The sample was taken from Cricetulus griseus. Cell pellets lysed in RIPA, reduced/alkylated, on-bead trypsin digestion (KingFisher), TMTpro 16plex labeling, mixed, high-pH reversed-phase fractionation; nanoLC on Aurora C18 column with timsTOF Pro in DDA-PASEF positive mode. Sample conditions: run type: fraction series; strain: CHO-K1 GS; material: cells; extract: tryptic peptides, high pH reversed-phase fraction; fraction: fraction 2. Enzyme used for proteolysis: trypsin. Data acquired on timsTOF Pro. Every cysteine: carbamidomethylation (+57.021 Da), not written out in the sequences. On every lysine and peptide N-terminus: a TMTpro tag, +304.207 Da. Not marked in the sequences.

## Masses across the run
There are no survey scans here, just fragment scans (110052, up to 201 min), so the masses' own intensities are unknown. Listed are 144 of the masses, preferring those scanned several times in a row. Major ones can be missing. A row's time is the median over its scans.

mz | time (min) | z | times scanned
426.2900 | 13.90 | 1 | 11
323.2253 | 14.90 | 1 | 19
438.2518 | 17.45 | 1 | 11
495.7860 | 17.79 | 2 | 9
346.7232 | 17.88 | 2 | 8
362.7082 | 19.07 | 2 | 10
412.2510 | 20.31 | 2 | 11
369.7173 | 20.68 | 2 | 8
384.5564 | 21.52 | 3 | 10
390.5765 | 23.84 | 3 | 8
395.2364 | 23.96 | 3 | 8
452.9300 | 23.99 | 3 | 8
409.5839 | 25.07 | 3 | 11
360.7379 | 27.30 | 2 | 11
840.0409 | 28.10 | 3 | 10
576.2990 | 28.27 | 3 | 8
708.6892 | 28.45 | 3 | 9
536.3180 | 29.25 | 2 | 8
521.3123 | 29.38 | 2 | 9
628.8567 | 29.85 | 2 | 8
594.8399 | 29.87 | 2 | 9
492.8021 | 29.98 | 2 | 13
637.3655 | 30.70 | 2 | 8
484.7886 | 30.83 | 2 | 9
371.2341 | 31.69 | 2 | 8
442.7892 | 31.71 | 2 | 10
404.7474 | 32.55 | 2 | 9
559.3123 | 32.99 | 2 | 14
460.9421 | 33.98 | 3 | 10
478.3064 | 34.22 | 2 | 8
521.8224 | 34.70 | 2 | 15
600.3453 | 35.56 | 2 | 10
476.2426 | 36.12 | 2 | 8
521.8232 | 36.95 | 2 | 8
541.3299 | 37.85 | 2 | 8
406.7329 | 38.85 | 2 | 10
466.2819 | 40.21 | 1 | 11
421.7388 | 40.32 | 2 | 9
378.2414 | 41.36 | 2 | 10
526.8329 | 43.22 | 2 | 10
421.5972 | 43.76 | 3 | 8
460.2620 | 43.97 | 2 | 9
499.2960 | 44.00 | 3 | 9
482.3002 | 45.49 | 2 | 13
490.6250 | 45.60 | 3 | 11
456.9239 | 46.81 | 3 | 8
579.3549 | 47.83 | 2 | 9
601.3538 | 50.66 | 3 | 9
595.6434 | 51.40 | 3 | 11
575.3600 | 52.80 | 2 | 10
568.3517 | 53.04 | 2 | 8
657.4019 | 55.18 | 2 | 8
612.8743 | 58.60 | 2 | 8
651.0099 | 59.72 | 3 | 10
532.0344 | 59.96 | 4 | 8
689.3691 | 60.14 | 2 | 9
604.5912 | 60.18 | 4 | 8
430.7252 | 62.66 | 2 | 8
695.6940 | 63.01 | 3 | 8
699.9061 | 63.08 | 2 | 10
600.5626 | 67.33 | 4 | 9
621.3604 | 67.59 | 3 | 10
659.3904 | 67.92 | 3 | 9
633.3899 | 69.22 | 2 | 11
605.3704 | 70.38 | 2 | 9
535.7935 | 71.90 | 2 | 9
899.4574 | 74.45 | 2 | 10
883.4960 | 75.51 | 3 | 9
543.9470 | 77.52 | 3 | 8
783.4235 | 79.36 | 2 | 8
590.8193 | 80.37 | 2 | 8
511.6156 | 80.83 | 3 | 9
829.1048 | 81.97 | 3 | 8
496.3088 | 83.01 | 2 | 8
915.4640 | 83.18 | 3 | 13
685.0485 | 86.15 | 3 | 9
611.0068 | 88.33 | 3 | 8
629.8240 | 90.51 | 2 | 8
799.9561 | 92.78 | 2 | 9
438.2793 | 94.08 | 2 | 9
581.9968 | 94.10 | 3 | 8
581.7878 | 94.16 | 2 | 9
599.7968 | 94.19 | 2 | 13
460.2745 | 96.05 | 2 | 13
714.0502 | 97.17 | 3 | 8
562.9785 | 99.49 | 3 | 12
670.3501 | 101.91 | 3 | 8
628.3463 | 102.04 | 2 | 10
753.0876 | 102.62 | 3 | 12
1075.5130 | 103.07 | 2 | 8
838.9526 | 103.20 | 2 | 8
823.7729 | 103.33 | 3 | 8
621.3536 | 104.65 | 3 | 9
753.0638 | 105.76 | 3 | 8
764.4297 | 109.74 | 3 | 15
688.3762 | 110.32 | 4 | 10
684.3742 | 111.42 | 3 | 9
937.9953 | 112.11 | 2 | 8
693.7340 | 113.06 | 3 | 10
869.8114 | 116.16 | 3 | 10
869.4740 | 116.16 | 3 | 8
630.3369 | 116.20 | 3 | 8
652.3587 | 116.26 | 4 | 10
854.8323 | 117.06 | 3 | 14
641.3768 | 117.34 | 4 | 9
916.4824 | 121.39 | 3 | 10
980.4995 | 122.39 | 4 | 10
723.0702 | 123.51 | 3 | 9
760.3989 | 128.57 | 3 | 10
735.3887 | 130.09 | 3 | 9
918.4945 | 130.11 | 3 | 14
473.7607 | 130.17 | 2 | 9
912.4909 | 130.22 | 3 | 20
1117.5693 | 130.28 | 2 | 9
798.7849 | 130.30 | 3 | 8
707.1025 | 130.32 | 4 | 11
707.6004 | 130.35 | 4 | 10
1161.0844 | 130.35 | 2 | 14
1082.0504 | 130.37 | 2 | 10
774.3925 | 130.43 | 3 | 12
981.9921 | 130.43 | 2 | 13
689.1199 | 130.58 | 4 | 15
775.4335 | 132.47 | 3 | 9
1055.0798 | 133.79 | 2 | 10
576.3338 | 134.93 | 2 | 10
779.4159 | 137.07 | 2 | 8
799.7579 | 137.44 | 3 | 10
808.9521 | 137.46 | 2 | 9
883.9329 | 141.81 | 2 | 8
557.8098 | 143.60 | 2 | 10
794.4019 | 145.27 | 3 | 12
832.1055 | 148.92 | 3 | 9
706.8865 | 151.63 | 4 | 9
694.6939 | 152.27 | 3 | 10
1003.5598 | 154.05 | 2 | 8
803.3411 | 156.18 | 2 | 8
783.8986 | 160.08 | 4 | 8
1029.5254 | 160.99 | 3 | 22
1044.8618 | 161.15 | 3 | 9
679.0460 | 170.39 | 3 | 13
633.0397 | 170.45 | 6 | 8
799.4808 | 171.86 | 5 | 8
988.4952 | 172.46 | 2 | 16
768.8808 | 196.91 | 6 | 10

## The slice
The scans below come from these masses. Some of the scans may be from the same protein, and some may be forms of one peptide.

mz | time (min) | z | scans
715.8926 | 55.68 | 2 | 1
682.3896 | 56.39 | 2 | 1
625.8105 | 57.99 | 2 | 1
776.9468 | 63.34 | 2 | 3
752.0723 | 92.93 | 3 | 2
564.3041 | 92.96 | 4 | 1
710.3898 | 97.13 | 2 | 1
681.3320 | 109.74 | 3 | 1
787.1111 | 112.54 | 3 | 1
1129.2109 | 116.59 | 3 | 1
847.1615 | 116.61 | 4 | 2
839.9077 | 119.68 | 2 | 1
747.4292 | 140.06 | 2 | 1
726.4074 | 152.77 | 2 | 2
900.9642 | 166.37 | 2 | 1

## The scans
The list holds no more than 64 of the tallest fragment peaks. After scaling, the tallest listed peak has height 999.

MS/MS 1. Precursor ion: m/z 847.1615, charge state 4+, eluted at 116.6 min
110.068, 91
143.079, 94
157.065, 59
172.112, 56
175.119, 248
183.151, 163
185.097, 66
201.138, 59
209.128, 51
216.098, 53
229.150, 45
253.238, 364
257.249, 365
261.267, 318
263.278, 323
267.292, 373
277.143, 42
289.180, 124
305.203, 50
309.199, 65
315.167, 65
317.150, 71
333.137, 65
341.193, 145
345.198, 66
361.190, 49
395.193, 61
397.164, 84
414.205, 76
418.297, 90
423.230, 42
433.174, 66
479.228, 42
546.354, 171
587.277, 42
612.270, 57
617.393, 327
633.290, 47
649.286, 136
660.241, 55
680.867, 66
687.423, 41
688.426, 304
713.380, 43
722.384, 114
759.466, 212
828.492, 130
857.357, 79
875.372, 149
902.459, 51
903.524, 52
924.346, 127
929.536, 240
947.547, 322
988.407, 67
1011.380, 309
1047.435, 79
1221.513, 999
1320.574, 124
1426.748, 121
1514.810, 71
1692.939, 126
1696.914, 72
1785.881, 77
Peak labels: 175.119 [y1 +R], 649.286 [y6], 924.346 [y8 +CD], 1011.380 [y9 +S], 1221.513 [y11 +PI], 1320.574 [y12 +V], 418.297 [b1 +I], 546.354 [b2 +Q], 617.393 [b3 +A], 688.426 [b4 +A], 759.466 [b5 +A], 947.547 [b7 +ST], 875.372 [y16-17^2], 828.492 [b6-18], 929.536 [b7-18], 1514.810 [b13-18], 216.098 [int. TN]
Best match: IQAAASTPTNTTASSDMIVPISCDTNSGDR (90%)
Source protein: a variant or close relative of Glycogen synthase kinase-3 beta (Gsk3b, A0A9J7K7C7)

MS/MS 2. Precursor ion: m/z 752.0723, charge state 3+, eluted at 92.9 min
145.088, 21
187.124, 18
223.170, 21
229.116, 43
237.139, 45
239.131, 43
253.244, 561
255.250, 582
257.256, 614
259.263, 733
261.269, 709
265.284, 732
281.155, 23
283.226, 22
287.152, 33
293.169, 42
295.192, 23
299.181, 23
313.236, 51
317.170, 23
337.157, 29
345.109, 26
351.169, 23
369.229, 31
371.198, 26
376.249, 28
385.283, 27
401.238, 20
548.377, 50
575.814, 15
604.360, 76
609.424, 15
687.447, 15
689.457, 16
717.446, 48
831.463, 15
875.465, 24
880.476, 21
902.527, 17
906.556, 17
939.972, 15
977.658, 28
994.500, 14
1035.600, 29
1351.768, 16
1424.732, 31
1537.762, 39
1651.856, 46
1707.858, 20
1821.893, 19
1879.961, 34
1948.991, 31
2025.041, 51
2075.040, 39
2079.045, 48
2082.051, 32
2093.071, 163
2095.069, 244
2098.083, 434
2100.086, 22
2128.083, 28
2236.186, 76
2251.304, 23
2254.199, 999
Peak labels: 548.377 [y2 +PK], 906.556 [y5 +MAR], 1035.600 [y6 +E], 575.814 [y7^2 +D], 1537.762 [y11], 939.972 [y14^2 +LDI], 376.249 [b1 +A], 604.360 [b3 +LD], 717.446 [b4 +I], 902.527 [b6 +NA], 687.447 [y3-17], 2254.199 [precursor]
Best match: ALDINASDDEMARPK (90%)
Source protein: Acylamino-acid-releasing enzyme (Apeh, G3H8F2)

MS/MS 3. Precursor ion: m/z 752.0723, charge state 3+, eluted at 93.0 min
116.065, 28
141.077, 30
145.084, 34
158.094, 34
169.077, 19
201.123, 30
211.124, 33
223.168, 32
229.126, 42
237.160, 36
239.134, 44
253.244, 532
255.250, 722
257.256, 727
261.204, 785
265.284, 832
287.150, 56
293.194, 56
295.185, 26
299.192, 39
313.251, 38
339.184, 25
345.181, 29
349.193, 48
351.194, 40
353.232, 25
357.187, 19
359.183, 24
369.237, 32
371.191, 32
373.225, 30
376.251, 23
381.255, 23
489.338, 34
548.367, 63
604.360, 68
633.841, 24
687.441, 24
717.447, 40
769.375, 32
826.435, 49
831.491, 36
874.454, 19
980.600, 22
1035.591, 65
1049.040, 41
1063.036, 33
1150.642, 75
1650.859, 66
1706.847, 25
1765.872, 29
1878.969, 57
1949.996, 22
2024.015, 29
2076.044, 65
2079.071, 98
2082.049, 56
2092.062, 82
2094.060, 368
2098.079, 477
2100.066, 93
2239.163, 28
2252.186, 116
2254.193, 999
Same precursor as scan 2 and at about the same time. Recurring here: scan 2's b1, b3, b4, y2 and y6.
Peak labels: 548.367 [y2 +PK], 1035.591 [y6], 1150.642 [y7 +D], 769.375 [y11^2], 1650.859 [y12 +I], 1765.872 [y13 +D], 1878.969 [y14 +L], 376.251 [b1 +A], 489.338 [b2 +L], 604.360 [b3 +D], 717.447 [b4 +I], 831.491 [b5 +N], 1706.847 [b13], 687.441 [y3-17], 2254.193 [precursor]
Best match: ALDINASDDEMARPK (90%)
Source protein: Acylamino-acid-releasing enzyme (Apeh, G3H8F2)

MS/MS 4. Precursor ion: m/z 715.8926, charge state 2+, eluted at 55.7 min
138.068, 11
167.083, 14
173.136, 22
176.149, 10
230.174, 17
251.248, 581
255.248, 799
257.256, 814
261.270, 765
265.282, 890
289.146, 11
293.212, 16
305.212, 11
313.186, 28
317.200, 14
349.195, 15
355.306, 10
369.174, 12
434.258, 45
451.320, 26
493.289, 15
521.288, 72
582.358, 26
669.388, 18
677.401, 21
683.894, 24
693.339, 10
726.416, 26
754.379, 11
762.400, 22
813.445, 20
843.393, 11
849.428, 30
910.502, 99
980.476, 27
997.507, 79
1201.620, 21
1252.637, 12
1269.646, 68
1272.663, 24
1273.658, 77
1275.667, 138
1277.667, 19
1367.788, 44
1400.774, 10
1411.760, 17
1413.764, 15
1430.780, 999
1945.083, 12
Peak labels: 451.320 [y1 +K], 582.358 [y2 +M], 669.388 [y3 +S], 726.416 [y4 +G], 813.445 [y5 +S], 910.502 [y6 +P], 434.258 [b1 +E], 521.288 [b2 +S], 762.400 [b5 +PSG], 849.428 [b6 +S], 980.476 [b7 +M], 493.289 [a2], 1430.780 [precursor], 305.212 [cleaved tag]
Best match: ESPSGSMK (90%)
Source protein: Acylamino-acid-releasing enzyme (Apeh, G3H8F2)

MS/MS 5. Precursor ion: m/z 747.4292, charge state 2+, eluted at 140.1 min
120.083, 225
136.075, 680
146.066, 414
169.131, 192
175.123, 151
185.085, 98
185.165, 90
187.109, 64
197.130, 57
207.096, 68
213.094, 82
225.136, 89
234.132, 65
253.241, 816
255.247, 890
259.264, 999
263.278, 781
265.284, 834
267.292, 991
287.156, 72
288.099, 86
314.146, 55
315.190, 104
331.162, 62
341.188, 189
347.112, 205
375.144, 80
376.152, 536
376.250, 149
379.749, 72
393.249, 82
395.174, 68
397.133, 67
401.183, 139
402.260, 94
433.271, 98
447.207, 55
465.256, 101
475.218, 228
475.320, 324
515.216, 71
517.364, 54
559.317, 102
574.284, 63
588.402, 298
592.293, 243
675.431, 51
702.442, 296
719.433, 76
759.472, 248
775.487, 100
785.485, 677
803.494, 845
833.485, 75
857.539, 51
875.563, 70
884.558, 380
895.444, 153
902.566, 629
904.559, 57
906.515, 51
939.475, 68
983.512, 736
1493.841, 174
Peak labels: 592.293 [y5], 376.250 [b1 +A], 475.320 [b2 +V], 588.402 [b3 +I], 702.442 [b4 +N], 803.494 [b5 +T], 902.566 [b6 +V], 574.284 [y5-18], 785.485 [b5-18], 884.558 [b6-18], 1493.841 [precursor], 376.152 [int. PYD], 475.218 [int. VPYD], 136.075 [imm. Y]
Best match: AVINTVPYDVV (99%)
Source protein: Trimethyllysine dioxygenase, mitochondrial (Tmlhe, A0A8C2M2M3)

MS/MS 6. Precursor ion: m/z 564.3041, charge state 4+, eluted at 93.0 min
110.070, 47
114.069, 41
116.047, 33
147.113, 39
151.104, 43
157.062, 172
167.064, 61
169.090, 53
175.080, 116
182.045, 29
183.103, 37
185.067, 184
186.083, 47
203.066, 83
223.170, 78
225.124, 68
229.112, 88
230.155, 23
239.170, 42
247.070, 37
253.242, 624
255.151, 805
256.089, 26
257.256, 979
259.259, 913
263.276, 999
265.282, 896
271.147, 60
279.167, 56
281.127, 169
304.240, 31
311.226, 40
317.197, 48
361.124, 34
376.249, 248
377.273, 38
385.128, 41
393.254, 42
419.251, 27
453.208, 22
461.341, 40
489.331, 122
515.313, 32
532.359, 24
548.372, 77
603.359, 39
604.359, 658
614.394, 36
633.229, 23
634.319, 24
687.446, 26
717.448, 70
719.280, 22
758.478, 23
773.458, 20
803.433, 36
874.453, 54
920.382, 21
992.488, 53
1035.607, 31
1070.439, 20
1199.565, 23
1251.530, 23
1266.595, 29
Same neutral mass as scan 2, in a different charge state and at about the same time. Recurring here: that scan's b1, b3, b4, y2 and y6.
Peak labels: 548.372 [y2 +PK], 1035.607 [y6], 376.249 [b1 +A], 489.331 [b2 +L], 604.359 [b3 +D], 717.448 [b4 +I], 687.446 [y3-17], 758.478 [y4-17], 461.341 [a2]
Best match: ALDINASDDEMARPK (90%)
Source protein: Acylamino-acid-releasing enzyme (Apeh, G3H8F2)

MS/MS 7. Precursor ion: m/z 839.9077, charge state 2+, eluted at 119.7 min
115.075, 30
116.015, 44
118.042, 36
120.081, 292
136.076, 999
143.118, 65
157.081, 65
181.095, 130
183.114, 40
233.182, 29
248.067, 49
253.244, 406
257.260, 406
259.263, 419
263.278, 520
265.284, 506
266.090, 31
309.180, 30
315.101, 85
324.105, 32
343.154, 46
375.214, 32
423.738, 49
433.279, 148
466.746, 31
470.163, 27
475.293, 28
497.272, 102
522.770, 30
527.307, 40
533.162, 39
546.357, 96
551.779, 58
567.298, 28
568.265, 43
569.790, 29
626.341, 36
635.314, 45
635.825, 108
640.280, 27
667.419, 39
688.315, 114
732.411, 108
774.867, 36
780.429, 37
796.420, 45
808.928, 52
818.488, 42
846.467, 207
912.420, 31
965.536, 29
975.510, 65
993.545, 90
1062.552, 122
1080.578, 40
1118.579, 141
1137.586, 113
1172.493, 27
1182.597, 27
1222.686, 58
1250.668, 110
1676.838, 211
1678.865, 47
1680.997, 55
Peak labels: 433.279 [b1 +Q], 546.357 [b2 +L], 732.411 [b4 +GE], 846.467 [b5 +N], 993.545 [b6 +F], 1080.578 [b7 +S], 1137.586 [b8 +G], 1250.668 [b9 +I], 248.067 [y2-18], 975.510 [b6-18], 1062.552 [b7-18], 965.536 [a6], 120.081 [imm. F], 136.076 [imm. Y]
Best match: QLGENFSGIYCS (99%)
Source protein: Acylamino-acid-releasing enzyme (Apeh, G3H8F2)

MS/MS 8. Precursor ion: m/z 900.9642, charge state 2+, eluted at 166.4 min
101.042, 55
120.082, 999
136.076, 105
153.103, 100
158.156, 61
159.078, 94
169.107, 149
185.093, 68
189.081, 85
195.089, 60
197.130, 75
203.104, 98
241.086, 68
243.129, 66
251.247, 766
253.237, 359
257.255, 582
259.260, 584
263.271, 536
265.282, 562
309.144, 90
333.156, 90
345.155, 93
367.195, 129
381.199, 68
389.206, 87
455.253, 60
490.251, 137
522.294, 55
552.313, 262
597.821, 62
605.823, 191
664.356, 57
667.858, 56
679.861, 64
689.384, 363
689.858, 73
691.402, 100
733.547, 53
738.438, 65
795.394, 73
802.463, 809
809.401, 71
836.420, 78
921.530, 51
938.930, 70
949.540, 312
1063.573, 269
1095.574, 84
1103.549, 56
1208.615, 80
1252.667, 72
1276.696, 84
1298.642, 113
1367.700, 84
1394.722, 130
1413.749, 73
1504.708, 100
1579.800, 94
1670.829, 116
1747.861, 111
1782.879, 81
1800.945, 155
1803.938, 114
Peak labels: 389.206 [y3 +QEL], 490.251 [y4 +T], 689.384 [b4], 802.463 [b5 +L], 949.540 [b6 +F], 1063.573 [b7 +N], 1394.722 [b10-18], 1800.945 [precursor], 120.082 [imm. F]
Best match: DTPALFNFTTQEL (99%)
Source protein: Glycogen synthase kinase-3 beta (Gsk3b, A0A9J7K7C7)

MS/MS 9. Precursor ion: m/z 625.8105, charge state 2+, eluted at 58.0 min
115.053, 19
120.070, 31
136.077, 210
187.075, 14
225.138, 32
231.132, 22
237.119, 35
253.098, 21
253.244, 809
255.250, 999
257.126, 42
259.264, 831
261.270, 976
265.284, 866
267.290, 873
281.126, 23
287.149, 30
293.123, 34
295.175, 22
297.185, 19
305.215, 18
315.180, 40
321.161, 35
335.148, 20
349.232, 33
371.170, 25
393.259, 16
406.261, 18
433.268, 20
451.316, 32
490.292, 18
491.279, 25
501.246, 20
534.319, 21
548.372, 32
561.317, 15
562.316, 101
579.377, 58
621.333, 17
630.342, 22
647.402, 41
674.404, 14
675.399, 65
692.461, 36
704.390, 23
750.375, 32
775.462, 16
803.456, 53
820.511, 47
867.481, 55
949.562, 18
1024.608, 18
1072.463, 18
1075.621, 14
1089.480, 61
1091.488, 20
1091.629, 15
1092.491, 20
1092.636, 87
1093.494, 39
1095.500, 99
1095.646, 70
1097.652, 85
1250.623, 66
Peak labels: 501.246 [y3 +YYR], 433.268 [b1 +Q], 490.292 [b2 +G], 621.333 [b3 +M], 750.375 [b4 +E], 136.077 [imm. Y], 305.215 [cleaved tag]
Best match: QGMEYYR (90%)
Source protein: Acylamino-acid-releasing enzyme (Apeh, G3H8F2)

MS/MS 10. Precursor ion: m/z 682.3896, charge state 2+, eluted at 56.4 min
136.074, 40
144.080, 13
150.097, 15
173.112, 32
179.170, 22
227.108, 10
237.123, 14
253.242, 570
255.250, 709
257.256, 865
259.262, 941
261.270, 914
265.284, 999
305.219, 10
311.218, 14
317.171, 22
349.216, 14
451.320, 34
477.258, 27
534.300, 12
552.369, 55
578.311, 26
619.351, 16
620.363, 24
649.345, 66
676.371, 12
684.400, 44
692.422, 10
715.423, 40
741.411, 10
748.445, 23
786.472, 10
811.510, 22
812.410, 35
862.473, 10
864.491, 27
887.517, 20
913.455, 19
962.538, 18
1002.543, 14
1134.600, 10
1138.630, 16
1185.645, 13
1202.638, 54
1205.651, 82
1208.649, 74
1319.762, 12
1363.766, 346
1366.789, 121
Peak labels: 451.320 [y1 +K], 552.369 [y2 +T], 715.423 [y3 +Y], 786.472 [y4 +A], 887.517 [y5 +T], 1002.543 [y6 +D], 477.258 [b2 +GD], 578.311 [b3 +T], 649.345 [b4 +A], 812.410 [b5 +Y], 913.455 [b6 +T], 1363.766 [precursor], 136.074 [imm. Y]
Best match: GDTAYTK (90%)
Source protein: Trimethyllysine dioxygenase, mitochondrial (Tmlhe, A0A8C2M2M3)

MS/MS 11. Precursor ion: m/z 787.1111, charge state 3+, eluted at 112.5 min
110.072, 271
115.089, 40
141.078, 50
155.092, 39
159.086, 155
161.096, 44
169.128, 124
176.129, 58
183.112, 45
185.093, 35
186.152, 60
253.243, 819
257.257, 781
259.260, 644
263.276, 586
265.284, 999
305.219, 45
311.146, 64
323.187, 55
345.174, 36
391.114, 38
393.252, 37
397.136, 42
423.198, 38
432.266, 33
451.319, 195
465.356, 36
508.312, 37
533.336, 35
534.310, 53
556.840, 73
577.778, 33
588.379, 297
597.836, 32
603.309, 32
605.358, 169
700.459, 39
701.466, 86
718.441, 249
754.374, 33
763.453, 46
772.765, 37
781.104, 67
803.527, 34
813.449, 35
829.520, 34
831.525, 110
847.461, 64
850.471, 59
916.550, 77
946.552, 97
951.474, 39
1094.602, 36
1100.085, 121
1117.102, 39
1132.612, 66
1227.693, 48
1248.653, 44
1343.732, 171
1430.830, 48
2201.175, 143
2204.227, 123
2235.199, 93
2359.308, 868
Peak labels: 451.319 [y1 +K], 588.379 [y2 +H], 701.466 [y3 +L], 829.520 [y4 +Q], 916.550 [y5 +S], 508.312 [y6^2 +V], 556.840 [y7^2 +P], 1227.693 [y8 +D], 605.358 [b3 +QTA], 718.441 [b4 +L], 831.525 [b5 +L], 946.552 [b6 +D], 1132.612 [b8 +AD], 803.527 [a5], 781.104 [precursor-18^3], 2359.308 [precursor], 110.072 [imm. H]
Best match: QTALLDADDPVSQLHK (99%)
Source protein: Recombining binding protein suppressor of hairless (Rbpj, A0A8C2M9S4)

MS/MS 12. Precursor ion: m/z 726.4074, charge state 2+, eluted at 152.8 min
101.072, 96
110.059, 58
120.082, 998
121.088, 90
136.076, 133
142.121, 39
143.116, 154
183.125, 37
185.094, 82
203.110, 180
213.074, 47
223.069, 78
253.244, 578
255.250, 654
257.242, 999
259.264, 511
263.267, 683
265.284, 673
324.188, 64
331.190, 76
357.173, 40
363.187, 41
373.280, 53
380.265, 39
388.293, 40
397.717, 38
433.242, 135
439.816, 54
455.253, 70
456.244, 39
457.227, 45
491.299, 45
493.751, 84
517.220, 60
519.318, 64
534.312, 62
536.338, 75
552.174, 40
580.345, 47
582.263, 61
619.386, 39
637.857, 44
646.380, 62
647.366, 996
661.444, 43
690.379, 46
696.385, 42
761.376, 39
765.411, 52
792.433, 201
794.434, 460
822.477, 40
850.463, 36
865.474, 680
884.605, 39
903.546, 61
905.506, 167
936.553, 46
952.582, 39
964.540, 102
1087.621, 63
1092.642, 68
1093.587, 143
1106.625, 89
Peak labels: 519.318 [b2 +DV], 647.366 [b3 +Q], 794.434 [b4 +F], 865.474 [b5 +A], 964.540 [b6 +V], 1093.587 [b7 +E], 456.244 [int. VEQV], 101.072 [imm. Q], 120.082 [imm. F]
Best match: DVQFAVEQVL (95%)
Source protein: Acylamino-acid-releasing enzyme (Apeh, G3H8F2)

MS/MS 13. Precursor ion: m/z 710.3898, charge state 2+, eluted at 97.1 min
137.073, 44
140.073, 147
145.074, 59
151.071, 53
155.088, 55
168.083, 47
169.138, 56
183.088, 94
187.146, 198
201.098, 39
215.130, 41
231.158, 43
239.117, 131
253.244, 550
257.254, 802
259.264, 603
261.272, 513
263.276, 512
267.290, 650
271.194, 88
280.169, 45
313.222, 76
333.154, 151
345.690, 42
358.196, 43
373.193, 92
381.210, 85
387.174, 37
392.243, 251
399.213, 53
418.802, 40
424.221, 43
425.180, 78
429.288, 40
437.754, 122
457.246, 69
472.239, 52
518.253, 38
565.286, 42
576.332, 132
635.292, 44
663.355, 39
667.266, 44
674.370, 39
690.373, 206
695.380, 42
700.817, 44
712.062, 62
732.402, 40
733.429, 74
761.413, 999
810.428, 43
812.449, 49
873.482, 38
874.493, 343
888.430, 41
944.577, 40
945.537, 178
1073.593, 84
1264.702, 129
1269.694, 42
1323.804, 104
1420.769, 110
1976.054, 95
Peak labels: 392.243 [b1 +S], 576.332 [b3 +PS], 690.373 [b4 +N], 761.413 [b5 +A], 874.493 [b6 +L], 945.537 [b7 +A], 1073.593 [b8 +Q], 457.246 [y4-18], 1269.694 [b10-18]
Best match: SPSNALAQTLN (99%)
Source protein: Lipase maturation factor (Lmf2, A0A8C2MQ27)

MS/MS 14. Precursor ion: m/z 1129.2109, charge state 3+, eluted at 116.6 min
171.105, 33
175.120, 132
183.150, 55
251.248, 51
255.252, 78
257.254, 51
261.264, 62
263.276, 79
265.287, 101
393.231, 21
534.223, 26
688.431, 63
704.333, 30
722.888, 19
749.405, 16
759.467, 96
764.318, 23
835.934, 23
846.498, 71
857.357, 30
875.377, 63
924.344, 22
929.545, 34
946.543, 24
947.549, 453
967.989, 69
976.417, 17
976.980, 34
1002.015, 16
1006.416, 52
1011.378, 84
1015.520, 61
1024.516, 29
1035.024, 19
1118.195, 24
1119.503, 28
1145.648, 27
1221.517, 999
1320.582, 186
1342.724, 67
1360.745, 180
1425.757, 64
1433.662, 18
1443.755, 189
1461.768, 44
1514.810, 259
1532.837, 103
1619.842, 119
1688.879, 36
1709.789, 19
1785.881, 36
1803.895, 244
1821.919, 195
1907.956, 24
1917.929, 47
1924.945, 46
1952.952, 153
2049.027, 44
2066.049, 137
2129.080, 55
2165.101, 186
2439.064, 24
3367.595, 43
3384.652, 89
Same neutral mass as scan 1, in a different charge state and at about the same time. Shared peaks include scan 1's b4, b5, b7, y1, y8, y9, y11 and y12.
Peak labels: 175.120 [y1 +R], 764.318 [y7], 924.344 [y8 +C], 1011.378 [y9 +S], 1221.517 [y11 +PI], 1320.582 [y12 +V], 1433.662 [y13 +I], 2439.064 [y23], 688.431 [b4], 759.467 [b5 +A], 846.498 [b6 +S], 947.549 [b7 +T], 1145.648 [b9 +PT], 1360.745 [b11 +NT], 1461.768 [b12 +T], 1532.837 [b13 +A], 1619.842 [b14 +S], 1821.919 [b16 +SD], 1952.952 [b17 +M], 2066.049 [b18 +I], 2165.101 [b19 +V], 875.377 [y16-17^2], 929.545 [b7-18], 1342.724 [b11-18], 1443.755 [b12-18], 1514.810 [b13-18], 1688.879 [b15-18], 1803.895 [b16-18], 2049.027 [b18-17], 1924.945 [a17]
Best match: IQAAASTPTNTTASSDMIVPISCDTNSGDR (99%)
Source protein: a variant or close relative of Glycogen synthase kinase-3 beta (Gsk3b, A0A9J7K7C7)

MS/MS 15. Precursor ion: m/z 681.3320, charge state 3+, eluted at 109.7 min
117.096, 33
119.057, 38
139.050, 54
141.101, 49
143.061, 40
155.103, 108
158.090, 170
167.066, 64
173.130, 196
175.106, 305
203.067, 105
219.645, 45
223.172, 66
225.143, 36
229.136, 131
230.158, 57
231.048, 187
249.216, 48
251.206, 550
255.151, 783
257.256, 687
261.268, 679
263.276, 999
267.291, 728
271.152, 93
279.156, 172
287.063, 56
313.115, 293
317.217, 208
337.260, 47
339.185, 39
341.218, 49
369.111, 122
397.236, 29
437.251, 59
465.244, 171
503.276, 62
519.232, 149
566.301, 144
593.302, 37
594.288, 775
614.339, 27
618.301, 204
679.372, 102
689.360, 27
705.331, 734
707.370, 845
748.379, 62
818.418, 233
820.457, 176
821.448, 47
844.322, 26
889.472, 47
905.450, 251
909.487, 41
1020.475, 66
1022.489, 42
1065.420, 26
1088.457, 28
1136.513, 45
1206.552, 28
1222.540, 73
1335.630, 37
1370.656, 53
Peak labels: 519.232 [y4], 618.301 [y5 +V], 705.331 [y6 +S], 818.418 [y7 +L], 905.450 [y8 +S], 1020.475 [y9 +D], 1222.540 [y11 +SD], 1335.630 [y12 +L], 465.244 [b1 +C], 594.288 [b2 +E], 707.370 [b3 +L], 820.457 [b4 +L], 158.090 [y1-17], 689.360 [b3-18], 889.472 [b5-18], 1206.552 [b8-18], 437.251 [a1], 679.372 [a3]
Best match: CELLSDDSLSVCSPR (99%)
Source protein: Acylamino-acid-releasing enzyme (Apeh, G3H8F2)

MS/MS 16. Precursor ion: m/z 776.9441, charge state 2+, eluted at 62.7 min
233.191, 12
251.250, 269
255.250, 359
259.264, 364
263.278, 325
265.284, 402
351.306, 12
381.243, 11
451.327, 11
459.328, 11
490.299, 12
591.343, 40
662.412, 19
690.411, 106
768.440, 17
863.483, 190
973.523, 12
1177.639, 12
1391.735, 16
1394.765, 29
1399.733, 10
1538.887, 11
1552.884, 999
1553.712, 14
Peak labels: 451.327 [y1 +K], 863.483 [y5], 1177.639 [y9], 490.299 [b3 +AGG], 591.343 [b4 +T], 690.411 [b5 +V], 973.523 [b8 +PGE], 662.412 [a5], 768.440 [precursor-17^2], 1552.884 [precursor]
Best match: AGGTVPGEEK (90%)
Source protein: Acylamino-acid-releasing enzyme (Apeh, G3H8F2)

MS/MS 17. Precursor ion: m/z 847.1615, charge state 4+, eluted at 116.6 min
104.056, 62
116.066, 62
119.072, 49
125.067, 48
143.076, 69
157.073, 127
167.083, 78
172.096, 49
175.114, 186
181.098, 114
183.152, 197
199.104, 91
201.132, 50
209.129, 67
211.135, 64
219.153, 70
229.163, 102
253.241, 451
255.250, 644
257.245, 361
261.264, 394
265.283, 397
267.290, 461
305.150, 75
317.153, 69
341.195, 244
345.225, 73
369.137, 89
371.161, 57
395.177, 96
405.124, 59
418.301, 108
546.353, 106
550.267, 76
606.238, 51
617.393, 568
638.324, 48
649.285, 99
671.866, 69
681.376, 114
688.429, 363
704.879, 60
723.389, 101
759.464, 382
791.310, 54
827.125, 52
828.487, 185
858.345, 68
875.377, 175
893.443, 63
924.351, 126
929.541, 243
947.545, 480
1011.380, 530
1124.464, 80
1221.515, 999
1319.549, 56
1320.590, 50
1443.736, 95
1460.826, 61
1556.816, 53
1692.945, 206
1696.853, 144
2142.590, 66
The same precursor as scan 1 and at about the same time. Shared peaks include that scan's b4, b5, b7, y6, y8, y9, y11 and y12.
Peak labels: 649.285 [y6], 924.351 [y8 +CD], 1011.380 [y9 +S], 1124.464 [y10 +I], 1221.515 [y11 +P], 1320.590 [y12 +V], 418.301 [b1 +I], 546.353 [b2 +Q], 617.393 [b3 +A], 688.429 [b4 +A], 759.464 [b5 +A], 947.545 [b7 +ST], 875.377 [y16-17^2], 828.487 [b6-18], 929.541 [b7-18]
Best match: IQAAASTPTNTTASSDMIVPISCDTNSGDR (90%)
Source protein: a variant or close relative of Glycogen synthase kinase-3 beta (Gsk3b, A0A9J7K7C7)

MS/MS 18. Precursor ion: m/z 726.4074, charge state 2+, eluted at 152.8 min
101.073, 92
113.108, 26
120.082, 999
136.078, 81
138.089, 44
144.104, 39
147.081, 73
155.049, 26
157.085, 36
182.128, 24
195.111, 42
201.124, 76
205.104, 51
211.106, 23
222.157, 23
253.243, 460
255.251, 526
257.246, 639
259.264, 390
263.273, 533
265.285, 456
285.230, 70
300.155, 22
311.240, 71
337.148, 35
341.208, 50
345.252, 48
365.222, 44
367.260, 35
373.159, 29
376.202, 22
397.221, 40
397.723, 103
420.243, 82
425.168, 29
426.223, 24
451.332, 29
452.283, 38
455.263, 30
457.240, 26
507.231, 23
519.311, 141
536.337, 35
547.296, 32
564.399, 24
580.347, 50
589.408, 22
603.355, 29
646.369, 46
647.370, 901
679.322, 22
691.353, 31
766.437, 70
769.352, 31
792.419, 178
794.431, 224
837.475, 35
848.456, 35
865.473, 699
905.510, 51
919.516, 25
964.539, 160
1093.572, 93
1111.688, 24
Same precursor as scan 12 and at about the same time. Recurring here: scan 12's b2, b3, b4, b5, b6 and b7.
Peak labels: 420.243 [b1 +D], 519.311 [b2 +V], 647.370 [b3 +Q], 794.431 [b4 +F], 865.473 [b5 +A], 964.539 [b6 +V], 1093.572 [b7 +E], 848.456 [b5-17], 766.437 [a4], 837.475 [a5], 300.155 [int. AVE], 120.082 [imm. F]
Best match: DVQFAVEQVL (98%)
Source protein: Acylamino-acid-releasing enzyme (Apeh, G3H8F2)

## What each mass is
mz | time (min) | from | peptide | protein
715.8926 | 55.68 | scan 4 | ESPSGSMK | Apeh
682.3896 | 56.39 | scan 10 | GDTAYTK | Tmlhe
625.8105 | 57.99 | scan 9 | QGMEYYR | Apeh
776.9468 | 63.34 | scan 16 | AGGTVPGEEK | Apeh
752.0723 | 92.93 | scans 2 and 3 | ALDINASDDEMARPK | Apeh
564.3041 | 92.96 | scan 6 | ALDINASDDEMARPK | Apeh
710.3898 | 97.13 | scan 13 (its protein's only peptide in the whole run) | SPSNALAQTLN | Lmf2 (rests on one peptide)
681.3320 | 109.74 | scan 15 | CELLSDDSLSVCSPR | Apeh
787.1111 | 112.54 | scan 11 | QTALLDADDPVSQLHK | Rbpj
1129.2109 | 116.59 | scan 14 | IQAAASTPTNTTASSDMIVPISCDTNSGDR | a variant or close relative of Gsk3b
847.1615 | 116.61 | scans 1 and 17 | IQAAASTPTNTTASSDMIVPISCDTNSGDR | a variant or close relative of Gsk3b
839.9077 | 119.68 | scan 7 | QLGENFSGIYCS | Apeh
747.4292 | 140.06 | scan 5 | AVINTVPYDVV | Tmlhe
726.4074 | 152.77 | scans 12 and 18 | DVQFAVEQVL | Apeh
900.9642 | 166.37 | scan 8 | DTPALFNFTTQEL | Gsk3b

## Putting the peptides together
- Scans 1, 8, 14 and 17: 2 peptides of Glycogen synthase kinase-3 beta (Gsk3b, A0A9J7K7C7) or of its close relatives.
- Scans 2, 3, 4, 6, 7, 9, 12, 15, 16 and 18: 7 peptides of Acylamino-acid-releasing enzyme (Apeh, G3H8F2). These scans cover residues 96-103, 109-118, 181-195, 292-306, 351-362, 562-571 and 682-688 of its 732 residues.
- Scans 5 and 10: 2 peptides of Trimethyllysine dioxygenase, mitochondrial (Tmlhe, A0A8C2M2M3). These scans cover residues 230-236 and 339-349 of its 421 residues.